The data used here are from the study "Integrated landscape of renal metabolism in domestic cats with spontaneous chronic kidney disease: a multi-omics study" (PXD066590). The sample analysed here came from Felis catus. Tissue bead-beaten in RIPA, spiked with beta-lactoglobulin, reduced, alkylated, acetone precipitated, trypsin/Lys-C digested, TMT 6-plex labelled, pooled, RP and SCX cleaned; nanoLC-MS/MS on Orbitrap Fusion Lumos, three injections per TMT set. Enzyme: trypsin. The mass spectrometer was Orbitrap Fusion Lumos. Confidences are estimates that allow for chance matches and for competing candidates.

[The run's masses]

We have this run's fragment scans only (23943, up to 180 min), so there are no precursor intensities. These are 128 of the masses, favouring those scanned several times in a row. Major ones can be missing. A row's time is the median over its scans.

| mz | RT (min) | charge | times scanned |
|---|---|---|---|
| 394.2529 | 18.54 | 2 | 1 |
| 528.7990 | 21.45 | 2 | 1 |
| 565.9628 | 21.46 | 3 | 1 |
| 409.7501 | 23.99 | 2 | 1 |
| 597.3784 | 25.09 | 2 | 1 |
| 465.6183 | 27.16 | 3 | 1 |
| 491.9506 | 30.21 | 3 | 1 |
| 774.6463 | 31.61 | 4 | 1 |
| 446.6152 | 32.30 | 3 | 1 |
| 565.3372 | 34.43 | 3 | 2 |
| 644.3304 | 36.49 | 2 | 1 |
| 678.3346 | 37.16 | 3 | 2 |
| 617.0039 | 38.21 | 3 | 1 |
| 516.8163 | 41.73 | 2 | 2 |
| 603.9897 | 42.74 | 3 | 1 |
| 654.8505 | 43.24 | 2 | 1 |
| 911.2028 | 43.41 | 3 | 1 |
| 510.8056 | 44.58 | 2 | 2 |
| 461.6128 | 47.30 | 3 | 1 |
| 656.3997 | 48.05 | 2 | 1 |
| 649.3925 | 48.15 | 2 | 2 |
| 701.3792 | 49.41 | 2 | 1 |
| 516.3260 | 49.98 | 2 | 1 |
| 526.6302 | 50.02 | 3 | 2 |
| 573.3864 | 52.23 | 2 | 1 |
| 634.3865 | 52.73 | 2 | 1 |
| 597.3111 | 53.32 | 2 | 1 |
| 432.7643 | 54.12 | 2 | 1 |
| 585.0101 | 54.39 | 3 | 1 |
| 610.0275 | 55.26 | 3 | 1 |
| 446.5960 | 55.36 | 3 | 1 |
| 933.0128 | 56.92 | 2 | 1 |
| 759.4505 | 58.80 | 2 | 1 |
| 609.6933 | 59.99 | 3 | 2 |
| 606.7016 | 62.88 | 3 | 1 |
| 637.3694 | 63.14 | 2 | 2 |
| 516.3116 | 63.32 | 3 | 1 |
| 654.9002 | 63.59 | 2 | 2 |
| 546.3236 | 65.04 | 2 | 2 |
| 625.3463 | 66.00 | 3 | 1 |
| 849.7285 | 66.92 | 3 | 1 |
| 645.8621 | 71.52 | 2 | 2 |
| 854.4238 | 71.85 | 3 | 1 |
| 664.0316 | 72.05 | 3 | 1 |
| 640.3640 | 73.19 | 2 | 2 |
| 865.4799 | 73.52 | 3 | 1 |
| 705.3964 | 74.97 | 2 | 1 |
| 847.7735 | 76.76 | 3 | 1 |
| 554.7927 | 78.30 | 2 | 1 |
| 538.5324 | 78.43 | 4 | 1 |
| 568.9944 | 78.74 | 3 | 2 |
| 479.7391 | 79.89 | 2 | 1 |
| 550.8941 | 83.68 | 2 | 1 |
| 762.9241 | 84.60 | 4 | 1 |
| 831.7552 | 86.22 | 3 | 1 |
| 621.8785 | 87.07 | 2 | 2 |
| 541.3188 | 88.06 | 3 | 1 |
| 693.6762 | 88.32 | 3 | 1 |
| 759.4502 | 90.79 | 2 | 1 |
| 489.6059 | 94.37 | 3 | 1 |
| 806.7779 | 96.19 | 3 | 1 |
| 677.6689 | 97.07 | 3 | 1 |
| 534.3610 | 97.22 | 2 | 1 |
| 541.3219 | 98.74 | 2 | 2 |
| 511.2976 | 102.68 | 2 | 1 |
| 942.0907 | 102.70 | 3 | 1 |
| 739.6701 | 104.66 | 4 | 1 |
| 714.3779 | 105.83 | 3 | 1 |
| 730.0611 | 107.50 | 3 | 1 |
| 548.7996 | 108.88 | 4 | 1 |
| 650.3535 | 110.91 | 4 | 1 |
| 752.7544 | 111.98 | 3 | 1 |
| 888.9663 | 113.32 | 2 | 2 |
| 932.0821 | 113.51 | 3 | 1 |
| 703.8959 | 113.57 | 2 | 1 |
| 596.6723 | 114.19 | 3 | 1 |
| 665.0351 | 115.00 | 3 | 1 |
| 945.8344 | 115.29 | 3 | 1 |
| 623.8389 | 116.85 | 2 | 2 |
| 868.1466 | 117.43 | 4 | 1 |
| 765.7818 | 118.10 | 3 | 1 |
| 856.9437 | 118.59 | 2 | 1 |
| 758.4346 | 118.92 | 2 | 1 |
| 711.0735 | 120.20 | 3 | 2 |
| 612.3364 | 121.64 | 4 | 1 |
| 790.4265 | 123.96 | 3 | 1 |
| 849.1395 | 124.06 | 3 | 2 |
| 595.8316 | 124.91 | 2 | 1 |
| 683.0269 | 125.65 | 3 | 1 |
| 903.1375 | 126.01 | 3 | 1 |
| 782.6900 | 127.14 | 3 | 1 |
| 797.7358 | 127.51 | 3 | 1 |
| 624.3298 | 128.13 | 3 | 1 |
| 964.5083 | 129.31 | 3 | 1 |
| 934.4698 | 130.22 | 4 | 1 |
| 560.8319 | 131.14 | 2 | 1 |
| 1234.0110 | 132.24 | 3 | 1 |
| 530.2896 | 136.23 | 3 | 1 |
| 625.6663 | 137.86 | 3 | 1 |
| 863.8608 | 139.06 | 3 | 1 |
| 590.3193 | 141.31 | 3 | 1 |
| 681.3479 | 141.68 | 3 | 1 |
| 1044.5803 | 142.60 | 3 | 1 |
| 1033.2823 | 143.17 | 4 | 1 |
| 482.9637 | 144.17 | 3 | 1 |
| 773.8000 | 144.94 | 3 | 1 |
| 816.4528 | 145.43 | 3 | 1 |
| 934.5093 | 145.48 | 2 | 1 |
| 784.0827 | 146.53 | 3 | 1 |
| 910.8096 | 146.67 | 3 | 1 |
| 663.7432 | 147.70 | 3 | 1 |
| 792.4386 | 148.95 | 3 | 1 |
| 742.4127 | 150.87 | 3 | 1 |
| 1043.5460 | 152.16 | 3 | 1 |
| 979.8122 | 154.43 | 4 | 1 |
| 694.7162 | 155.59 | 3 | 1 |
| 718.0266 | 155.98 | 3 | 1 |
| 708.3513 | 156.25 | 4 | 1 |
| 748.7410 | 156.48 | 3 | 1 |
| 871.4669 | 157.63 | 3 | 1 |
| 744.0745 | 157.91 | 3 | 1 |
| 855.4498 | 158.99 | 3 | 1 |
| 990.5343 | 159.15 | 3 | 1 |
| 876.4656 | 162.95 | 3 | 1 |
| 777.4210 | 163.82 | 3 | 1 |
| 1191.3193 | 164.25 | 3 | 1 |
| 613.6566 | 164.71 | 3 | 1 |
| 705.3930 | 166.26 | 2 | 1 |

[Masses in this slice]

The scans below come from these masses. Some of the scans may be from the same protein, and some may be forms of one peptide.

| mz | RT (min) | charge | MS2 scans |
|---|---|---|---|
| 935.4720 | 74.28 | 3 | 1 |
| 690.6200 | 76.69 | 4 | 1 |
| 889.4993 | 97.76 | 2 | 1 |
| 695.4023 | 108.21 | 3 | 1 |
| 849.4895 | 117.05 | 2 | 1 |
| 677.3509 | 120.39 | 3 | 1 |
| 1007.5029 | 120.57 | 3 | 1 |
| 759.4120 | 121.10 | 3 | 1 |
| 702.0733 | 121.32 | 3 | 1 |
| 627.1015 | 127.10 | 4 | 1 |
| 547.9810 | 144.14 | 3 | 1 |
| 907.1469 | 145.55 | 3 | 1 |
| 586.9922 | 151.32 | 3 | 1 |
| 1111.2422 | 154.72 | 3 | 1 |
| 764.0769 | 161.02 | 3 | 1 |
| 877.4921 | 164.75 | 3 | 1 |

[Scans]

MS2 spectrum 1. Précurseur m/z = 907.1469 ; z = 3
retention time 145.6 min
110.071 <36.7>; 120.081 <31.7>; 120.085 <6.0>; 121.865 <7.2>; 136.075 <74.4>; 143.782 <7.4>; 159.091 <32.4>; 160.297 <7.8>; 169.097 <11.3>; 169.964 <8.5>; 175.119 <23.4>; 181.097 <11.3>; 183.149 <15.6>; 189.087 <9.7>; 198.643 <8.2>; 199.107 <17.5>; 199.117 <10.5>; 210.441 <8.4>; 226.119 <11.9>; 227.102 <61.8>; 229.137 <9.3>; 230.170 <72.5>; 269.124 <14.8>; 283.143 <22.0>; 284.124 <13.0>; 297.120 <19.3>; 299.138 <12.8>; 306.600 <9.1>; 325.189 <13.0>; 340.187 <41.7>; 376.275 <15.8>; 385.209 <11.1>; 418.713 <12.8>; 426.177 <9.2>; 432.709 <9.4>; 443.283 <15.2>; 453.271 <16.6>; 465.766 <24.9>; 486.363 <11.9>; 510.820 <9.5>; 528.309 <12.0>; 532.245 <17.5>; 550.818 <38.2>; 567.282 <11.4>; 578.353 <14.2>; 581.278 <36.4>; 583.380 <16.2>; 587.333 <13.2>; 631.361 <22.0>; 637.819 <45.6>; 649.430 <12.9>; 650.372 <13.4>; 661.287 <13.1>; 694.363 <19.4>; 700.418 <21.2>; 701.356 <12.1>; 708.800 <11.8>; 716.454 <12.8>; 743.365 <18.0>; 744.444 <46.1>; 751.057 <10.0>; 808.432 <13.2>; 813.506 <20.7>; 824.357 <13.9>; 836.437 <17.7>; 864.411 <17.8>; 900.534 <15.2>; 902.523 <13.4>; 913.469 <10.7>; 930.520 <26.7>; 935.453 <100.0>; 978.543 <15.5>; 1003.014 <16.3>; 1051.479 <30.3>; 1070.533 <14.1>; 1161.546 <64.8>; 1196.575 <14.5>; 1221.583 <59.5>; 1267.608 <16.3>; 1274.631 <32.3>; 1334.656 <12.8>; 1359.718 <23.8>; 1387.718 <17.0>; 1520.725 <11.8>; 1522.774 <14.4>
Leading candidate: K(tmt)GSELWLGVDALGLNIYEQNDR (confidence 95%)
Source protein: FERM domain-containing protein (MSN, A0ABI7X2K5)
Fragment assignments:
175.12: y(1) +R
532.25: y(4) +QND
661.29: y(5) +E
824.36: y(6) +Y
1051.48: y(8) +NI
1221.58: y(10) +GL
1334.66: y(11) +L
1520.73: y(13) +DA
631.36: b(4)
744.44: b(5) +L
930.52: b(6) +W
465.77: b(6)²⁺
550.82: b(8)²⁺ +LG
716.45: a(5)
902.52: a(6)
385.21: internal LGVD
136.08: immonium Y
159.09: immonium W
230.17: whole tag

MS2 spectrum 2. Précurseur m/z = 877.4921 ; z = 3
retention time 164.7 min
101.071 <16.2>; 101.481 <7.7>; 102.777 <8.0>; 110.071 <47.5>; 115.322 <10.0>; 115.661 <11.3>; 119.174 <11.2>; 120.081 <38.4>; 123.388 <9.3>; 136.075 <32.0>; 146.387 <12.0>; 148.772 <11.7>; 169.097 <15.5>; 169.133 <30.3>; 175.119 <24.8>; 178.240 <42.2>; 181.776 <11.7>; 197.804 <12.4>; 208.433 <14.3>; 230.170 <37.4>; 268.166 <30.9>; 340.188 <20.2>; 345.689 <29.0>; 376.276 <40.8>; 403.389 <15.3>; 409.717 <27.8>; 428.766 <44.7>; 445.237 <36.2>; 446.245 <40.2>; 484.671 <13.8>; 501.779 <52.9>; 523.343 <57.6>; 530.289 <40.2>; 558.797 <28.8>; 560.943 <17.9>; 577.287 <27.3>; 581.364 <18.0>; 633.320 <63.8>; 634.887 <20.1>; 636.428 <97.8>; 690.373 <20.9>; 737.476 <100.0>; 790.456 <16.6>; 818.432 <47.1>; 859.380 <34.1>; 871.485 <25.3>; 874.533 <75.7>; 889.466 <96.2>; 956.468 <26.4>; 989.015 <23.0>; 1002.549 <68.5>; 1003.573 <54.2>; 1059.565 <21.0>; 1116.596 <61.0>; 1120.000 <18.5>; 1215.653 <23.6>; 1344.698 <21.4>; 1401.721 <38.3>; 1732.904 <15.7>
Leading candidate: (tmt)-TDMIQALGGVEGILEHTLFK(tmt) (confidence 99%)
Source protein: MPN domain-containing protein (PRPF8, A0ABI8AJX8)
Fragment assignments:
376.28: y(1) +K(tmt)
523.34: y(2) +F
636.43: y(3) +L
737.48: y(4) +T
874.53: y(5) +H
1003.57: y(6) +E
446.25: b(2) +(tmt)-TD
577.29: b(3) +M
690.37: b(4) +I
818.43: b(5) +Q
889.47: b(6) +A
1002.55: b(7) +L
1059.57: b(8) +G
1116.60: b(9) +G
1215.65: b(10) +V
1344.70: b(11) +E
1401.72: b(12) +G
428.77: y(5)-H2O²⁺
634.89: y(9)-H2O²⁺
989.02: b(17)-H2O²⁺
871.49: prec-H2O³⁺
101.07: immonium Q
110.07: immonium H
120.08: immonium F
230.17: whole tag

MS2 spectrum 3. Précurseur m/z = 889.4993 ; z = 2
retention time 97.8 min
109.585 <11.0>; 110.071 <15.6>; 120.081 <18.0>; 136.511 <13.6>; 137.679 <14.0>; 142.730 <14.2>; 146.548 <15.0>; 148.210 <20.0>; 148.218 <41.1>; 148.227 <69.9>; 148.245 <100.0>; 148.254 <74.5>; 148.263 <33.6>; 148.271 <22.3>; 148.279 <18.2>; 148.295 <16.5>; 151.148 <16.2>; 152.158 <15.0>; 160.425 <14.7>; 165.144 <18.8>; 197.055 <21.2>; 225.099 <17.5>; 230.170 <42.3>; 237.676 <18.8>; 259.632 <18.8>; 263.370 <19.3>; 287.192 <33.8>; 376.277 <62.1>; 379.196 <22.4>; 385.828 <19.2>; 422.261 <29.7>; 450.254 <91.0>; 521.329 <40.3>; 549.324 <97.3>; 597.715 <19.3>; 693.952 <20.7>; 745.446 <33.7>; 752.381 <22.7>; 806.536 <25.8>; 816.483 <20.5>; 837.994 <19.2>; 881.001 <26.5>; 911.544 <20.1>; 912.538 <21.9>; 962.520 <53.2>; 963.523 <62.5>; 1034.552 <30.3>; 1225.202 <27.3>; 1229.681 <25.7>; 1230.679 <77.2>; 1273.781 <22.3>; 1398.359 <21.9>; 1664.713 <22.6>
Leading candidate: (tmt)-GYVPVAPIC(cam)TDK(tmt) (confidence 99%)
Source protein: Putative protein-lysine deacylase ABHD14B (ABHD14B, A0ABI8A1N4)
Fragment assignments:
376.28: y(1) +K(tmt)
752.38: y(4) +C(cam)TD
962.52: y(6) +PI
1229.68: y(9) +PVA
287.19: b(1) +(tmt)-G
450.25: b(2) +Y
549.32: b(3) +V
745.45: b(5) +PV
816.48: b(6) +A
422.26: a(2)
521.33: a(3)
230.17: whole tag
963.52: y(6) isotope

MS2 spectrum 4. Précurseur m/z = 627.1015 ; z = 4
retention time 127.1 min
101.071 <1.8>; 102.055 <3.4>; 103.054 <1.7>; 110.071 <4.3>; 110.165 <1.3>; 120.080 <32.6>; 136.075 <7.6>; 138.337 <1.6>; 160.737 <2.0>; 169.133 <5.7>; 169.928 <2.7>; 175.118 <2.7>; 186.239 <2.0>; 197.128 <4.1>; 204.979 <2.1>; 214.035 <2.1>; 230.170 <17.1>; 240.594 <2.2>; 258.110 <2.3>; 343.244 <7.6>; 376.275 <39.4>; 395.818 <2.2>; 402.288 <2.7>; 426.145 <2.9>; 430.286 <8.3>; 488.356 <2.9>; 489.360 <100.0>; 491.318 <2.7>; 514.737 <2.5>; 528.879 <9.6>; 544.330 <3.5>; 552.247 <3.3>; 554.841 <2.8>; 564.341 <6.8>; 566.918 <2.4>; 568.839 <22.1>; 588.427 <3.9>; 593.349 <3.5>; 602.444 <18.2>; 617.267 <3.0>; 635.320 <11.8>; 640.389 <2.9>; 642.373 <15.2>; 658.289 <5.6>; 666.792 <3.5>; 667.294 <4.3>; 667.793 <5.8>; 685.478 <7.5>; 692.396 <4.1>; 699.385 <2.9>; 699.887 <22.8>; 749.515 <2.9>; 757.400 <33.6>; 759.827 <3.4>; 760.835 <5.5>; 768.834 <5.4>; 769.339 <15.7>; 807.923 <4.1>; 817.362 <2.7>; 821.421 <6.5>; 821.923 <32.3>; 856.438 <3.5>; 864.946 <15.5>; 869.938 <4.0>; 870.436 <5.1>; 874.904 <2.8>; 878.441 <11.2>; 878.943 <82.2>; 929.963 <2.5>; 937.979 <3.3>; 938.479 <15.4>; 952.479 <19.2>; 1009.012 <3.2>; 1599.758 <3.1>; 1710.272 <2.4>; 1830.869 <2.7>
Leading candidate: (tmt)-SIYGEK(tmt)FDDENFILK(tmt) (confidence 99%)
Source protein: Peptidyl-prolyl cis-trans isomerase A (PPIA, Q8HXS3)
Fragment assignments:
376.28: y(1) +K(tmt)
489.36: y(2) +L
602.44: y(3) +I
749.52: y(4) +F
430.29: b(2) +(tmt)-SI
593.35: b(3) +Y
568.84: b(6)²⁺ +GEK(tmt)
642.37: b(7)²⁺ +F
699.89: b(8)²⁺ +D
757.40: b(9)²⁺ +D
821.92: b(10)²⁺ +E
878.94: b(11)²⁺ +N
952.48: b(12)²⁺ +F
1009.01: b(13)²⁺ +I
869.94: b(11)-H2O²⁺
870.44: b(11)-NH3²⁺
402.29: a(2)
544.33: internal GEK(tmt)
102.06: immonium E
120.08: immonium F
136.08: immonium Y
230.17: whole tag

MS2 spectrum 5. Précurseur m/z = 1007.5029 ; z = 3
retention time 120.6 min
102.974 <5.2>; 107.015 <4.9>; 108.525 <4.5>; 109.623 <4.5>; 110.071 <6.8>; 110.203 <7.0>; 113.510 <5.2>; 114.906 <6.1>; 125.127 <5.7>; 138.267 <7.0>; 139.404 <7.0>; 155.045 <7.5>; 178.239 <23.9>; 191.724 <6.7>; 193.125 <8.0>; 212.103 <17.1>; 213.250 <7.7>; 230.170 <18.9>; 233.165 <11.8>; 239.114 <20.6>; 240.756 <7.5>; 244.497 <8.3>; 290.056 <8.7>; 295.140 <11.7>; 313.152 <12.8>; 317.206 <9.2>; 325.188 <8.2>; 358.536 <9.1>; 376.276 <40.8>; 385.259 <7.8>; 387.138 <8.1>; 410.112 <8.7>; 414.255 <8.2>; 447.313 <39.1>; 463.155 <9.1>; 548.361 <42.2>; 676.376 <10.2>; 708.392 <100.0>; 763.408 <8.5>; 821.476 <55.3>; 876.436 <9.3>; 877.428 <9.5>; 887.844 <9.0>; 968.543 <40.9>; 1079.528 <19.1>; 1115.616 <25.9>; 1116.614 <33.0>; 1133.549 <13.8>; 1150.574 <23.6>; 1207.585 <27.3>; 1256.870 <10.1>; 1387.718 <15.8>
Leading candidate: HTGPGILSMANAGPNTNGSQFFIC(cam)TAK(tmt) (confidence 99%)
Source protein: Peptidyl-prolyl cis-trans isomerase A (PPIA, Q8HXS3)
Fragment assignments:
376.28: y(1) +K(tmt)
447.31: y(2) +A
548.36: y(3) +T
708.39: y(4) +C(cam)
821.48: y(5) +I
968.54: y(6) +F
1115.62: y(7) +F
1387.72: y(10) +GSQ
239.11: b(2) +HT
676.38: b(7)
763.41: b(8) +S
1079.53: b(11) +MAN
1150.57: b(12) +A
1207.59: b(13) +G
876.44: b(9)-H2O
1133.55: b(12)-NH3
212.10: internal PN
295.14: internal PNT-H2O
313.15: internal PNT
325.19: internal GPGI
110.07: immonium H
230.17: whole tag
1116.61: y(7) isotope

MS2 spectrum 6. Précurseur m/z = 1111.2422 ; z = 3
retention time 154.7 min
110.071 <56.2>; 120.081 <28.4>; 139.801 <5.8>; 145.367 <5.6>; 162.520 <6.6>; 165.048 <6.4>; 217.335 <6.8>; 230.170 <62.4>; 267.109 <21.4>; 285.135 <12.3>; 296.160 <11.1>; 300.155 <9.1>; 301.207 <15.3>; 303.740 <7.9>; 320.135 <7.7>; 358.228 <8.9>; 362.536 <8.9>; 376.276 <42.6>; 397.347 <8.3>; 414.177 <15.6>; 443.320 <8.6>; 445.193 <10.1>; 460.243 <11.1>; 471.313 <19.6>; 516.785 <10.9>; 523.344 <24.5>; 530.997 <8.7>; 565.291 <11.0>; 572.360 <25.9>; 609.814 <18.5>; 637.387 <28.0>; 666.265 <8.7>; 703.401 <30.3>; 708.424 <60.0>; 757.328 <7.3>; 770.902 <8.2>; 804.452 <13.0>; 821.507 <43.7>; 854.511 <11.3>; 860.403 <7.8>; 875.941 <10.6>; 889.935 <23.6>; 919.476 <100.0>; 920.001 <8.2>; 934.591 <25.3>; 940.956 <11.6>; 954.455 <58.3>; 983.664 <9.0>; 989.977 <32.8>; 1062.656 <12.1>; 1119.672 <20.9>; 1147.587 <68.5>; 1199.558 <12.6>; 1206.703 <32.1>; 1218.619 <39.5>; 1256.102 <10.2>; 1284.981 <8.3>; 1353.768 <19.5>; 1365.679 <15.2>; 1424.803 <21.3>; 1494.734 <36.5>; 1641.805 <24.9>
Leading candidate: (tmt)-AGLTMTDIDAFEFHEAFSGQILANFK(tmt) (confidence 99%)
Source protein: Trifunctional enzyme subunit beta, mitochondrial (HADHB, A0ABI7XL76)
Fragment assignments:
376.28: y(1) +K(tmt)
523.34: y(2) +F
637.39: y(3) +N
708.42: y(4) +A
821.51: y(5) +L
934.59: y(6) +I
1062.66: y(7) +Q
1119.67: y(8) +G
1206.70: y(9) +S
1353.77: y(10) +F
1424.80: y(11) +A
301.21: b(1) +(tmt)-A
358.23: b(2) +G
471.31: b(3) +L
572.36: b(4) +T
703.40: b(5) +M
804.45: b(6) +T
919.48: b(7) +D
1147.59: b(9) +ID
1218.62: b(10) +A
1494.73: b(12) +FE
1641.81: b(13) +F
889.94: b(14)²⁺ +H
954.46: b(15)²⁺ +E
989.98: b(16)²⁺ +A
1199.56: b(20)²⁺
1256.10: b(21)²⁺ +I
443.32: a(3)
267.11: internal HE
285.14: internal FH
300.16: internal IDA
414.18: internal EFH
445.19: internal TDID
110.07: immonium H
120.08: immonium F
230.17: whole tag

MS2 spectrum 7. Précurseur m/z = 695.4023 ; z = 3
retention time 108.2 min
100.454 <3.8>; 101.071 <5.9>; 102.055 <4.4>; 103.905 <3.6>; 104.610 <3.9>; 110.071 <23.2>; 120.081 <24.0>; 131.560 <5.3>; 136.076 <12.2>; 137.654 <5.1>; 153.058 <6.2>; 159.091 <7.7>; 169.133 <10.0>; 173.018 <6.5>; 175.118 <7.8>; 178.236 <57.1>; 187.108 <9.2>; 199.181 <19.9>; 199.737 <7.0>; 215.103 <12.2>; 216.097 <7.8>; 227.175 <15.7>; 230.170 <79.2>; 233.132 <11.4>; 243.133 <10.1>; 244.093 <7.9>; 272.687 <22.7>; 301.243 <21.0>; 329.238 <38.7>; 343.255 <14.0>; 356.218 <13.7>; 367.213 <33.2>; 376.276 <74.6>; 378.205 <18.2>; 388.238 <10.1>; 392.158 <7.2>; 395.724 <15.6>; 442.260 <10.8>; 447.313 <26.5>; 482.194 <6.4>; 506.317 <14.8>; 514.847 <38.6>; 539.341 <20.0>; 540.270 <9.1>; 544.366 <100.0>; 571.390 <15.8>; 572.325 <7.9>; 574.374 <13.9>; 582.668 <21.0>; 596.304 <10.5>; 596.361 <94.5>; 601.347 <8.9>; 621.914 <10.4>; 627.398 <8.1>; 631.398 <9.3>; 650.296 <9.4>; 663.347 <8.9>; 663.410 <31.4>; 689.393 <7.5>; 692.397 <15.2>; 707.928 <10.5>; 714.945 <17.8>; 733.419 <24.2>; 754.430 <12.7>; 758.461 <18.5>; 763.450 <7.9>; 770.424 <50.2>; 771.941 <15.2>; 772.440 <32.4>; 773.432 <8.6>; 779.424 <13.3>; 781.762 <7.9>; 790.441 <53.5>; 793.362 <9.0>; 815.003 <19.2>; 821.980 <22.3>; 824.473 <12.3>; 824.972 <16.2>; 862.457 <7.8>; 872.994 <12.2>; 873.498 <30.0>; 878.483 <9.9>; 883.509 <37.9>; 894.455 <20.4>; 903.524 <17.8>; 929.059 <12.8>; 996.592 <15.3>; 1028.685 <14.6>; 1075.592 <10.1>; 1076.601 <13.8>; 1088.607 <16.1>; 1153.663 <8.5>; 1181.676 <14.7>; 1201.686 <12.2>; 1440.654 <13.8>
Leading candidate: (tmt)-VPETNILGQIGHGYK(tmt) (confidence 99%)
Source protein: Short/branched chain specific acyl-CoA dehydrogenase, mitochondrial (ACADSB, A0ABI7X857)
Fragment assignments:
376.28: y(1) +K(tmt)
539.34: y(2) +Y
596.36: y(3) +G
733.42: y(4) +H
367.21: y(4)²⁺
790.44: y(5) +G
395.72: y(5)²⁺
903.52: y(6) +I
1088.61: y(8) +GQ
1201.69: y(9) +L
601.35: y(9)²⁺
878.48: y(14)²⁺
329.24: b(1) +(tmt)-V
770.42: b(5)
883.51: b(6) +I
996.59: b(7) +L
1181.68: b(9) +GQ
773.43: b(13)²⁺
301.24: a(1)
689.39: prec-H2O³⁺
101.07: immonium Q
102.06: immonium E
110.07: immonium H
136.08: immonium Y
230.17: whole tag

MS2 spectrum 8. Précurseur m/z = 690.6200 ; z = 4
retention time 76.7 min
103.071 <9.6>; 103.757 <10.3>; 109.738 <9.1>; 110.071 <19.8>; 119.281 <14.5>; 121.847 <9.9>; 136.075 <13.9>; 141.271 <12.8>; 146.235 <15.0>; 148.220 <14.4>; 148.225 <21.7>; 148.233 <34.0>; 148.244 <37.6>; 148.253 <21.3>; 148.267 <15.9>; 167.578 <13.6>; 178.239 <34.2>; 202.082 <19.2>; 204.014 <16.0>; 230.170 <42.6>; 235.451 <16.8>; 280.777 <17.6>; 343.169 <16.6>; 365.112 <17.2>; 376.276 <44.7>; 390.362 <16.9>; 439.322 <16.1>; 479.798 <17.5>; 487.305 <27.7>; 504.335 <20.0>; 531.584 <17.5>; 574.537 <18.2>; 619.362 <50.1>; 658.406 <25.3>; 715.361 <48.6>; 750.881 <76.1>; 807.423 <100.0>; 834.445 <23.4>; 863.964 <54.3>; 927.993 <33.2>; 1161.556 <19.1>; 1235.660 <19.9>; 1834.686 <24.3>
Leading candidate: ERQEAEEAK(tmt)EALLQASQDQK(tmt) (confidence 90%)
Source protein: FERM domain-containing protein (MSN, A0ABI7X2K5)
Fragment assignments:
376.28: y(1) +K(tmt)
504.34: y(2) +Q
619.36: y(3) +D
715.36: b(10)²⁺
750.88: b(11)²⁺ +A
807.42: b(12)²⁺ +L
863.96: b(13)²⁺ +L
927.99: b(14)²⁺ +Q
487.31: y(2)-NH3
230.17: whole tag

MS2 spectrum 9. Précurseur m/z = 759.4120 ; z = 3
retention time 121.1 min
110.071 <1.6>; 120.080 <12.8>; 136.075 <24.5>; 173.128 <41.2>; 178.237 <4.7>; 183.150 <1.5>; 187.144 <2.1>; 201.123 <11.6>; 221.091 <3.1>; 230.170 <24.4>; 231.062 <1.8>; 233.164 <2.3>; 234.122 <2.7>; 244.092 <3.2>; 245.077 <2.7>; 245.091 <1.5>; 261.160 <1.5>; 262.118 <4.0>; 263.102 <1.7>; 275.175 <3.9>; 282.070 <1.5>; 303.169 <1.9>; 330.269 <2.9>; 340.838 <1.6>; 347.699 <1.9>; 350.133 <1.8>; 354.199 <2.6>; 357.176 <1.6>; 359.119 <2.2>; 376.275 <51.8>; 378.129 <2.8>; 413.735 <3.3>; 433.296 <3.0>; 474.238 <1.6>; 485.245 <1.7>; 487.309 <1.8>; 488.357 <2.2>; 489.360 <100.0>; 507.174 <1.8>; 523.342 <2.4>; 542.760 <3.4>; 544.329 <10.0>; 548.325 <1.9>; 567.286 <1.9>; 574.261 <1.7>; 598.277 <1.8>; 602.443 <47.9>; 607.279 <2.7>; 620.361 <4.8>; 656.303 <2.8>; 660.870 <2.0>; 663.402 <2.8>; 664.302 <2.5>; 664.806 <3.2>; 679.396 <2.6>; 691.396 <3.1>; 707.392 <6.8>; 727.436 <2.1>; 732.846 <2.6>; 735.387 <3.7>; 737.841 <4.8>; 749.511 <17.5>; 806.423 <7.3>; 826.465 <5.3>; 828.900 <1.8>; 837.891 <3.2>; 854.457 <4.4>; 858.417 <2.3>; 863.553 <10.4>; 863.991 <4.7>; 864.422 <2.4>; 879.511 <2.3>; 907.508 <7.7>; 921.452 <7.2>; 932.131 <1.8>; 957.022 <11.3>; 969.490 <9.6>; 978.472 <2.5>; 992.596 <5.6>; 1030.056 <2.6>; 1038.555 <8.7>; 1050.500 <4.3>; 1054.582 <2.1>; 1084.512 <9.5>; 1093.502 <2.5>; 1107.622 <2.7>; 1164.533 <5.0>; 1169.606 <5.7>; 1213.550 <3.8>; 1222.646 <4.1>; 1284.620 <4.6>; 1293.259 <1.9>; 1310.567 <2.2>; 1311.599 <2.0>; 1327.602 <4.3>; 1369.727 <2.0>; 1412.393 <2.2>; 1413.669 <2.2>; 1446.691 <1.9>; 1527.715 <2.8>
Relative to scan 4, this peptide measures about 229.16 Da lighter. Recurring here: scan 4's y(1), y(2), y(3) and y(4). Moved by the same mass, divided by the ion's charge: scan 4's b(2) to 201.12, b(12)²⁺ to 837.89.
Leading candidate: SIYGEK(tmt)FDDENFILK(tmt) (confidence 99%)
Source protein: Peptidyl-prolyl cis-trans isomerase A (PPIA, Q8HXS3)
Fragment assignments:
376.28: y(1) +K(tmt)
489.36: y(2) +L
602.44: y(3) +I
749.51: y(4) +F
863.55: y(5) +N
992.60: y(6) +E
1107.62: y(7) +D
1222.65: y(8) +D
1369.73: y(9) +F
863.99: y(10)²⁺ +K(tmt)
957.02: y(12)²⁺ +GE
1038.56: y(13)²⁺ +Y
201.12: b(2) +SI
907.51: b(6)
1054.58: b(7) +F
1169.61: b(8) +D
1284.62: b(9) +D
1413.67: b(10) +E
1527.72: b(11) +N
837.89: b(12)²⁺ +F
173.13: a(2)
879.51: a(6)
221.09: internal YG
231.06: internal DD
233.16: internal FI-CO
234.12: internal NF-CO
244.09: internal EN
245.08: internal DE
261.16: internal FI
262.12: internal NF
263.10: internal FD
350.13: internal YGE
359.12: internal DEN
378.13: internal FDD
487.31: internal EK(tmt)
507.17: internal FDDE
544.33: internal GEK(tmt)
620.36: internal K(tmt)FD
691.40: internal GEK(tmt)F
707.39: internal YGEK(tmt)
735.39: internal K(tmt)FDD
120.08: immonium F
136.08: immonium Y
230.17: whole tag

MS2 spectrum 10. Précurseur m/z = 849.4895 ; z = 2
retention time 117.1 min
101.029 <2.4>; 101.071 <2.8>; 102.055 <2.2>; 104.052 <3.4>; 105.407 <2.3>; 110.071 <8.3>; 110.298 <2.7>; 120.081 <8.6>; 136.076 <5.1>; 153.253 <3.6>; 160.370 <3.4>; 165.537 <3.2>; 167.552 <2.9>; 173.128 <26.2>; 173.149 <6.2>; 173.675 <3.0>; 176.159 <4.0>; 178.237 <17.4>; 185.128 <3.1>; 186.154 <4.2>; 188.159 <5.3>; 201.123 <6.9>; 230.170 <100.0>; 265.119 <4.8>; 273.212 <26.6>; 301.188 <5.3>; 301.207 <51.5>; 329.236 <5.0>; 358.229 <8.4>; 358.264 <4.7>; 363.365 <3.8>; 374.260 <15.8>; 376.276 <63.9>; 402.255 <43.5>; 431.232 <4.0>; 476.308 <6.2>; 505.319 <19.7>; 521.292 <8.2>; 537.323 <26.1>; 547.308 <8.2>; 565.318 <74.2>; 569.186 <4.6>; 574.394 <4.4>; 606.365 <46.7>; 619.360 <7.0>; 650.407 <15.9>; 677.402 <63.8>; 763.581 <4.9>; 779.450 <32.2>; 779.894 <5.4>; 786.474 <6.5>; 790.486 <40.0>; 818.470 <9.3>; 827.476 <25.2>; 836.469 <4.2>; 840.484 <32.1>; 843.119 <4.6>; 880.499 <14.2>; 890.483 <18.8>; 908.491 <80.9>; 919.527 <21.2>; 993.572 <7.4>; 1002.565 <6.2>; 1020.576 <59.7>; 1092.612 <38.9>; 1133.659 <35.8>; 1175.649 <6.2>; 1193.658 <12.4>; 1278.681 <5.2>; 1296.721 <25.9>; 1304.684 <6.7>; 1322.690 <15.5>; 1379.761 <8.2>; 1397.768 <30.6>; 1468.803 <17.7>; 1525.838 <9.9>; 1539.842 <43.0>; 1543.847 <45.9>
Leading candidate: (tmt)-ATYLTELATEK(tmt) (confidence 99%)
Source protein: Short/branched chain specific acyl-CoA dehydrogenase, mitochondrial (ACADSB, A0ABI7X857)
Fragment assignments:
376.28: y(1) +K(tmt)
505.32: y(2) +E
606.37: y(3) +T
677.40: y(4) +A
790.49: y(5) +L
919.53: y(6) +E
1020.58: y(7) +T
1133.66: y(8) +L
1296.72: y(9) +Y
1397.77: y(10) +T
301.21: b(1) +(tmt)-A
402.26: b(2) +T
565.32: b(3) +Y
779.45: b(5) +LT
908.49: b(6) +E
1092.61: b(8) +LA
1193.66: b(9) +T
358.26: y(1)-H2O
1002.57: y(7)-H2O
1379.76: y(10)-H2O
547.31: b(3)-H2O
890.48: b(6)-H2O
1175.65: b(9)-H2O
1304.68: b(10)-H2O
273.21: a(1)
374.26: a(2)
537.32: a(3)
880.50: a(6)
840.48: prec-H2O²⁺
185.13: internal LA
265.12: internal TY
102.06: immonium E
136.08: immonium Y
230.17: whole tag

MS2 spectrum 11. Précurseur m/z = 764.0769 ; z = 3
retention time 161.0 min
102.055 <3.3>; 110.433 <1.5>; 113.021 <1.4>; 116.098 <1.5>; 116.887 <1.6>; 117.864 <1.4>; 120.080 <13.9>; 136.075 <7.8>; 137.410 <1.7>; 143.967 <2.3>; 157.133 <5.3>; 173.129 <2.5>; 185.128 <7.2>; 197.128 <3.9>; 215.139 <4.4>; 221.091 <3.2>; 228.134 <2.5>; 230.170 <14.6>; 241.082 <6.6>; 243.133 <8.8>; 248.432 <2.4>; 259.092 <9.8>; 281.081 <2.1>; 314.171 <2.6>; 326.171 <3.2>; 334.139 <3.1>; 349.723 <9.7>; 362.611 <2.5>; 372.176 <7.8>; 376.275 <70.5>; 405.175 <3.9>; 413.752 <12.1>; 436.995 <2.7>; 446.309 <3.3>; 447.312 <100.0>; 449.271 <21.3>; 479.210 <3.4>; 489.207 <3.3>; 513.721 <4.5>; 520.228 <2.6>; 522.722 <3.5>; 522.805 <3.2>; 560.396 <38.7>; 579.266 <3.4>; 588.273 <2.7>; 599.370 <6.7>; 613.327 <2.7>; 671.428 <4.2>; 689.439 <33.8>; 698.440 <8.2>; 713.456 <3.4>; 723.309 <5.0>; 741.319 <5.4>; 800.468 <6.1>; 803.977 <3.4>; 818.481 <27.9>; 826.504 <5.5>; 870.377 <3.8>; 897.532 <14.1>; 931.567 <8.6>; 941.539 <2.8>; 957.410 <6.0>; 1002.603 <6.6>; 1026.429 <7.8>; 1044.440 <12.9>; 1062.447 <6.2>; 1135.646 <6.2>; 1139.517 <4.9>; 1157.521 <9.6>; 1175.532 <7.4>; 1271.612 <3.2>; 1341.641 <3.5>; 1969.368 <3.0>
Leading candidate: YGGTGASFFSSILAIEELAK(tmt) (confidence 99%)
Source protein: Short/branched chain specific acyl-CoA dehydrogenase, mitochondrial (ACADSB, A0ABI7X857)
Fragment assignments:
376.28: y(1) +K(tmt)
447.31: y(2) +A
560.40: y(3) +L
689.44: y(4) +E
818.48: y(5) +E
931.57: y(6) +I
1002.60: y(7) +A
221.09: b(2) +YG
741.32: b(8)
1062.45: b(11) +FSS
1175.53: b(12) +I
671.43: y(4)-H2O
800.47: y(5)-H2O
489.21: b(6)-H2O
723.31: b(8)-H2O
870.38: b(9)-H2O
957.41: b(10)-H2O
1044.44: b(11)-H2O
1157.52: b(12)-H2O
1341.64: b(14)-H2O
157.13: internal LA-CO
185.13: internal LA
215.14: internal IE-CO
241.08: internal EE-H2O
243.13: internal IE
259.09: internal EE
314.17: internal AIE
372.18: internal IEE
102.06: immonium E
120.08: immonium F
136.08: immonium Y
230.17: whole tag

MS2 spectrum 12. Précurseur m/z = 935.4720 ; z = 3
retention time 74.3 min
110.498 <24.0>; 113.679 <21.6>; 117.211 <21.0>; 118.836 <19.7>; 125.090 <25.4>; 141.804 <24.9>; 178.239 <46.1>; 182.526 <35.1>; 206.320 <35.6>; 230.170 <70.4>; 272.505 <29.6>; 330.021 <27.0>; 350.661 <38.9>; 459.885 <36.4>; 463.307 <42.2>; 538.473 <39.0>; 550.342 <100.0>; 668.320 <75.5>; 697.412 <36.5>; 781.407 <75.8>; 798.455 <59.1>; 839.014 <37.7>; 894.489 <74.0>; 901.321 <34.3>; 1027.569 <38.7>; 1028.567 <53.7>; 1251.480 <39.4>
Leading candidate: (tmt)-HGDEIITSTTSNYETQTFSSK(tmt) (confidence 90%)
Source protein: MPN domain-containing protein (PRPF8, A0ABI8AJX8)
Fragment assignments:
463.31: y(2) +SK(tmt)
550.34: y(3) +S
697.41: y(4) +F
798.46: y(5) +T
1027.57: y(7) +TQ
668.32: b(4)
781.41: b(5) +I
894.49: b(6) +I
230.17: whole tag

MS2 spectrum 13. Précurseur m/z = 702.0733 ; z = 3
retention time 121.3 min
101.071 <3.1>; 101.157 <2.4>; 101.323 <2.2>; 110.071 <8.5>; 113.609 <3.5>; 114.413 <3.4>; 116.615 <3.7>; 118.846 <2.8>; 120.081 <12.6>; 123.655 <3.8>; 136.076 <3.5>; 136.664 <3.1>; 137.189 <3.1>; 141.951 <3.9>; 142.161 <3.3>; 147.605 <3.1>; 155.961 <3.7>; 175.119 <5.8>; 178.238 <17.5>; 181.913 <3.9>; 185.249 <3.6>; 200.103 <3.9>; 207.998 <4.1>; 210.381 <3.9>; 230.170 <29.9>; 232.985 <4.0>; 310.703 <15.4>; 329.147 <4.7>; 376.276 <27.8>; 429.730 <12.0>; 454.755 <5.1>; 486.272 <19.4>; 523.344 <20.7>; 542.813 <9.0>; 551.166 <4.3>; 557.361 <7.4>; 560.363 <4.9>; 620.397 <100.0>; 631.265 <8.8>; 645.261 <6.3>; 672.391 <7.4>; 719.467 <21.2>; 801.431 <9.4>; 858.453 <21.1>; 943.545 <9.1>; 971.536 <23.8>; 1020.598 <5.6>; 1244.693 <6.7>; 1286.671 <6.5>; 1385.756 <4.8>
Leading candidate: K(tmt)AQDEGLLSDVVPFK(tmt) (confidence 95%)
Source protein: Trifunctional enzyme subunit beta, mitochondrial (HADHB, A0ABI7XL76)
Fragment assignments:
376.28: y(1) +K(tmt)
523.34: y(2) +F
620.40: y(3) +P
310.70: y(3)²⁺
719.47: y(4) +V
1020.60: y(7) +SDV
557.36: b(3) +K(tmt)AQ
672.39: b(4) +D
801.43: b(5) +E
858.45: b(6) +G
429.73: b(6)²⁺
971.54: b(7) +L
486.27: b(7)²⁺
542.81: b(8)²⁺ +L
1286.67: b(10) +SD
1385.76: b(11) +V
943.55: a(7)
200.10: internal AQ
101.07: immonium Q
120.08: immonium F
230.17: whole tag

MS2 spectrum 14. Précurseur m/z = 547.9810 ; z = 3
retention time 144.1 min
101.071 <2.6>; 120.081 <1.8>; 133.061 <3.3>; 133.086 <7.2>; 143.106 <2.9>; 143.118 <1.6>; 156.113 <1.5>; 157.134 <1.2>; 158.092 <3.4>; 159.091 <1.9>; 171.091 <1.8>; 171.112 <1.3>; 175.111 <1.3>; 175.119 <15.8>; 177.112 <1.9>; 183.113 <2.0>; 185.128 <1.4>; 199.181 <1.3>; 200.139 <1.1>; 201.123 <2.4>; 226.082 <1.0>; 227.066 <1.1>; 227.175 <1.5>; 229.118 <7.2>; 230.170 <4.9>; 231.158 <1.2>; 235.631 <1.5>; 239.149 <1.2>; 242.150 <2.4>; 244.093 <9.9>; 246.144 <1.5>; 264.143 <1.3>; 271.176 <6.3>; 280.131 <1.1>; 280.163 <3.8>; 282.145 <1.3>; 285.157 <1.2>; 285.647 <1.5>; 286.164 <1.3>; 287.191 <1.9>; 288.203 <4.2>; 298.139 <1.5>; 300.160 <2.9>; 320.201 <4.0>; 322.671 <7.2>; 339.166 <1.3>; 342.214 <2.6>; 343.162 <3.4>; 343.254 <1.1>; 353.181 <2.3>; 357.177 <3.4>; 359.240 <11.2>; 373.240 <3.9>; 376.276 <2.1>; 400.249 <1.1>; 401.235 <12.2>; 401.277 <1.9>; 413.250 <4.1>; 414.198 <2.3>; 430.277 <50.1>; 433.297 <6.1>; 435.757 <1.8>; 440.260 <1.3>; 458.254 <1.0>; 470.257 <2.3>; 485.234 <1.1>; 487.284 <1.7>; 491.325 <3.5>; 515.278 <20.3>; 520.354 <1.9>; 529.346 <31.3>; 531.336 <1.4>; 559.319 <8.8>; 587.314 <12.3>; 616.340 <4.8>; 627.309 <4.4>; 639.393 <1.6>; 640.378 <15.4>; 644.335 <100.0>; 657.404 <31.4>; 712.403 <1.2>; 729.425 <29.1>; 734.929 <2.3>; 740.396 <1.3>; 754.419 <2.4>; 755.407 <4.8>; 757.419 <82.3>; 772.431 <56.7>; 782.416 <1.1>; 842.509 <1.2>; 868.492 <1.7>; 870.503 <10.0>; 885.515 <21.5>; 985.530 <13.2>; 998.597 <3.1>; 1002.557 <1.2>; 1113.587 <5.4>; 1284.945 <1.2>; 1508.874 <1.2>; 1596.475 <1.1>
Leading candidate: (tmt)-GNWGLLDQVAALR (confidence 99%)
Source protein: Carboxylic ester hydrolase (CES-K1, Q766D7)
Fragment assignments:
175.12: y(1) +R
288.20: y(2) +L
359.24: y(3) +A
430.28: y(4) +A
529.35: y(5) +V
657.40: y(6) +Q
772.43: y(7) +D
885.52: y(8) +L
998.60: y(9) +L
287.19: b(1) +(tmt)-G
401.24: b(2) +N
587.31: b(3) +W
644.34: b(4) +G
757.42: b(5) +L
870.50: b(6) +L
985.53: b(7) +D
1113.59: b(8) +Q
158.09: y(1)-NH3
271.18: y(2)-NH3
342.21: y(3)-NH3
413.25: y(4)-NH3
640.38: y(6)-NH3
754.42: y(7)-H2O
755.41: y(7)-NH3
868.49: y(8)-NH3
627.31: b(4)-NH3
740.40: b(5)-NH3
373.24: a(2)
559.32: a(3)
616.34: a(4)
729.43: a(5)
842.51: a(6)
143.12: internal GL-CO
157.13: internal AL-CO
171.11: internal GL
185.13: internal AL
199.18: internal LL-CO
201.12: internal LD-CO
227.18: internal LL
229.12: internal LD
242.15: internal VAA
244.09: internal DQ
343.16: internal DQV
357.18: internal LDQ
414.20: internal DQVA
101.07: immonium Q
159.09: immonium W
230.17: whole tag

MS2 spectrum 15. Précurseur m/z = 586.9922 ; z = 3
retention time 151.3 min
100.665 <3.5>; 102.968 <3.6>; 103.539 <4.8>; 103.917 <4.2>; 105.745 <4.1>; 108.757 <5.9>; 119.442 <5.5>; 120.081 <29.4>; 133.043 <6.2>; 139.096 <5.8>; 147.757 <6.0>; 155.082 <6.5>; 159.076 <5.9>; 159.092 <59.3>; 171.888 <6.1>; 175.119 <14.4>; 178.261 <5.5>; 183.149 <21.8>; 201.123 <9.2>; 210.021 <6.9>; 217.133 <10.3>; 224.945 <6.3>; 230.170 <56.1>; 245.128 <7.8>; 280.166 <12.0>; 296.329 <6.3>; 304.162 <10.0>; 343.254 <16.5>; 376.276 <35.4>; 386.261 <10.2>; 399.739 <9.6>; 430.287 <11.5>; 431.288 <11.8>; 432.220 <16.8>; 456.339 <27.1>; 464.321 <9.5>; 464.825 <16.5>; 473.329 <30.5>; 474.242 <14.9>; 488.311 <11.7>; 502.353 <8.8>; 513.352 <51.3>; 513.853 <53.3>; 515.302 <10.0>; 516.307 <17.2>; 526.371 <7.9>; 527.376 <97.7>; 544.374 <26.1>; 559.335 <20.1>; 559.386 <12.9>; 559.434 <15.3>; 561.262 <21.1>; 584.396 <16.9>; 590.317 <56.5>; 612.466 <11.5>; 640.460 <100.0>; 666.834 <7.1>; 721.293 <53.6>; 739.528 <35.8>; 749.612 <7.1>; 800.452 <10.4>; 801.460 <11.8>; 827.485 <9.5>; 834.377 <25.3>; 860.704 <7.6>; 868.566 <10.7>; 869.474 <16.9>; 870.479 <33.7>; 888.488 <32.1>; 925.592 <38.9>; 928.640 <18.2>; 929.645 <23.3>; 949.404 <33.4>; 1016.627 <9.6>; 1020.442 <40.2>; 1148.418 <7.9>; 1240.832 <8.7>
Leading candidate: (tmt)-LLAIVADLC(cam)EQER (confidence 99%)
Source protein: Ankyrin repeat and FYVE domain containing 1 (ANKFY1, A0ABI7XGR6)
Fragment assignments:
175.12: y(1) +R
304.16: y(2) +E
432.22: y(3) +Q
561.26: y(4) +E
721.29: y(5) +C(cam)
834.38: y(6) +L
949.40: y(7) +D
1020.44: y(8) +A
343.25: b(1) +(tmt)-L
456.34: b(2) +L
527.38: b(3) +A
640.46: b(4) +I
739.53: b(5) +V
925.59: b(7) +AD
612.47: a(4)
133.04: immonium C(cam)
230.17: whole tag

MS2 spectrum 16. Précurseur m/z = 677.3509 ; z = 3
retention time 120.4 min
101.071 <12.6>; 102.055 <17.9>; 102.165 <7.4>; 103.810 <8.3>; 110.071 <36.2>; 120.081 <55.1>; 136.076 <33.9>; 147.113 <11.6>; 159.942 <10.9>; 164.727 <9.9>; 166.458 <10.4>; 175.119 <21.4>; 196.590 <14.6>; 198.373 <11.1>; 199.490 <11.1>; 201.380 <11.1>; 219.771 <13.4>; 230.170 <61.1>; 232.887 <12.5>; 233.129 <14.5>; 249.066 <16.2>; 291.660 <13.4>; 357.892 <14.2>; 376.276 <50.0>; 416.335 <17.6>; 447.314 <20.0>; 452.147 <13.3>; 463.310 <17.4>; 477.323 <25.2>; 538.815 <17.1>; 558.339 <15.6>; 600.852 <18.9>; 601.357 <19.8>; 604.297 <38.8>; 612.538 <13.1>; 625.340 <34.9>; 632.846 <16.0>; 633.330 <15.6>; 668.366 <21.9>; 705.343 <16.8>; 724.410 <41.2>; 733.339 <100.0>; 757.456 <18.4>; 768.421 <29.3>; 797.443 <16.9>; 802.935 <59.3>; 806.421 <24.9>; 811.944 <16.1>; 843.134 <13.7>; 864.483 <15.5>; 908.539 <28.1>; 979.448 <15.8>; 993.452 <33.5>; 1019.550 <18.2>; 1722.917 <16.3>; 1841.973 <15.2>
Leading candidate: (tmt)-MQDEPYQALVAELHR via the M+1 peak (confidence 99%)
Source protein: Exocyst complex component 3 like 2 (EXOC3L2, A0ABI7XY31)
Fragment assignments:
175.12: y(1) +R
625.34: y(5)
724.41: y(6) +V
908.54: y(8) +AL
604.30: b(3) +(tmt)-MQD
733.34: b(4) +E
993.45: b(6) +PY
1019.55: y(9)-NH3
705.34: a(4)
101.07: immonium Q
102.06: immonium E
110.07: immonium H
136.08: immonium Y
230.17: whole tag

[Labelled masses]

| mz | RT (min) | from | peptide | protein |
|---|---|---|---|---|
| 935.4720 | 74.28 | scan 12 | (tmt)-HGDEIITSTTSNYETQTFSSK(tmt) | PRPF8 |
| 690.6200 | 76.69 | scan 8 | ERQEAEEAK(tmt)EALLQASQDQK(tmt) | MSN |
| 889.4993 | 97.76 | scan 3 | (tmt)-GYVPVAPIC(cam)TDK(tmt) | ABHD14B |
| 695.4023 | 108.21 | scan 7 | (tmt)-VPETNILGQIGHGYK(tmt) | ACADSB |
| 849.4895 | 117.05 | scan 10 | (tmt)-ATYLTELATEK(tmt) | ACADSB |
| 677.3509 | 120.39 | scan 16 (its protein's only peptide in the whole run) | (tmt)-MQDEPYQALVAELHR via the M+1 peak | EXOC3L2 (rests on one peptide) |
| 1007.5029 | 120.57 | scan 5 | HTGPGILSMANAGPNTNGSQFFIC(cam)TAK(tmt) | PPIA |
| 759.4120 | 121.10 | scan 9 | SIYGEK(tmt)FDDENFILK(tmt) | PPIA |
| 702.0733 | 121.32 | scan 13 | K(tmt)AQDEGLLSDVVPFK(tmt) | HADHB |
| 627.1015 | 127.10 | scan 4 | (tmt)-SIYGEK(tmt)FDDENFILK(tmt) | PPIA |
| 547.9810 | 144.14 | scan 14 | (tmt)-GNWGLLDQVAALR | CES-K1 |
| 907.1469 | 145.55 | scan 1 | K(tmt)GSELWLGVDALGLNIYEQNDR | MSN |
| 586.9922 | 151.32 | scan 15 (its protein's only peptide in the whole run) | (tmt)-LLAIVADLC(cam)EQER | ANKFY1 (rests on one peptide) |
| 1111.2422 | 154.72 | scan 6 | (tmt)-AGLTMTDIDAFEFHEAFSGQILANFK(tmt) | HADHB |
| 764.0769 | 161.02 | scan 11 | YGGTGASFFSSILAIEELAK(tmt) | ACADSB |
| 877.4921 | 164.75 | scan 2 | (tmt)-TDMIQALGGVEGILEHTLFK(tmt) | PRPF8 |

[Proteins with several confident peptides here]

- Scans 1 and 8: 2 peptides of FERM domain-containing protein (MSN, A0ABI7X2K5). These scans cover residues 288-309 and 468-487 of its 653 residues.
- Scans 2 and 12: 2 peptides of MPN domain-containing protein (PRPF8, A0ABI8AJX8). These scans cover residues 1507-1526 and 2085-2105 of its 2370 residues.
- Scans 4, 5 and 9: 2 peptides of Peptidyl-prolyl cis-trans isomerase A (PPIA, Q8HXS3). These scans cover residues 77-118 of its 164 residues.
- Scans 6 and 13: 2 peptides of Trifunctional enzyme subunit beta, mitochondrial (HADHB, A0ABI7XL76). These scans cover residues 289-303 and 401-426 of its 509 residues.
- Scans 7, 10 and 11: 3 peptides of Short/branched chain specific acyl-CoA dehydrogenase, mitochondrial (ACADSB, A0ABI7X857). These scans cover residues 147-166, 196-206 and 306-320 of its 468 residues.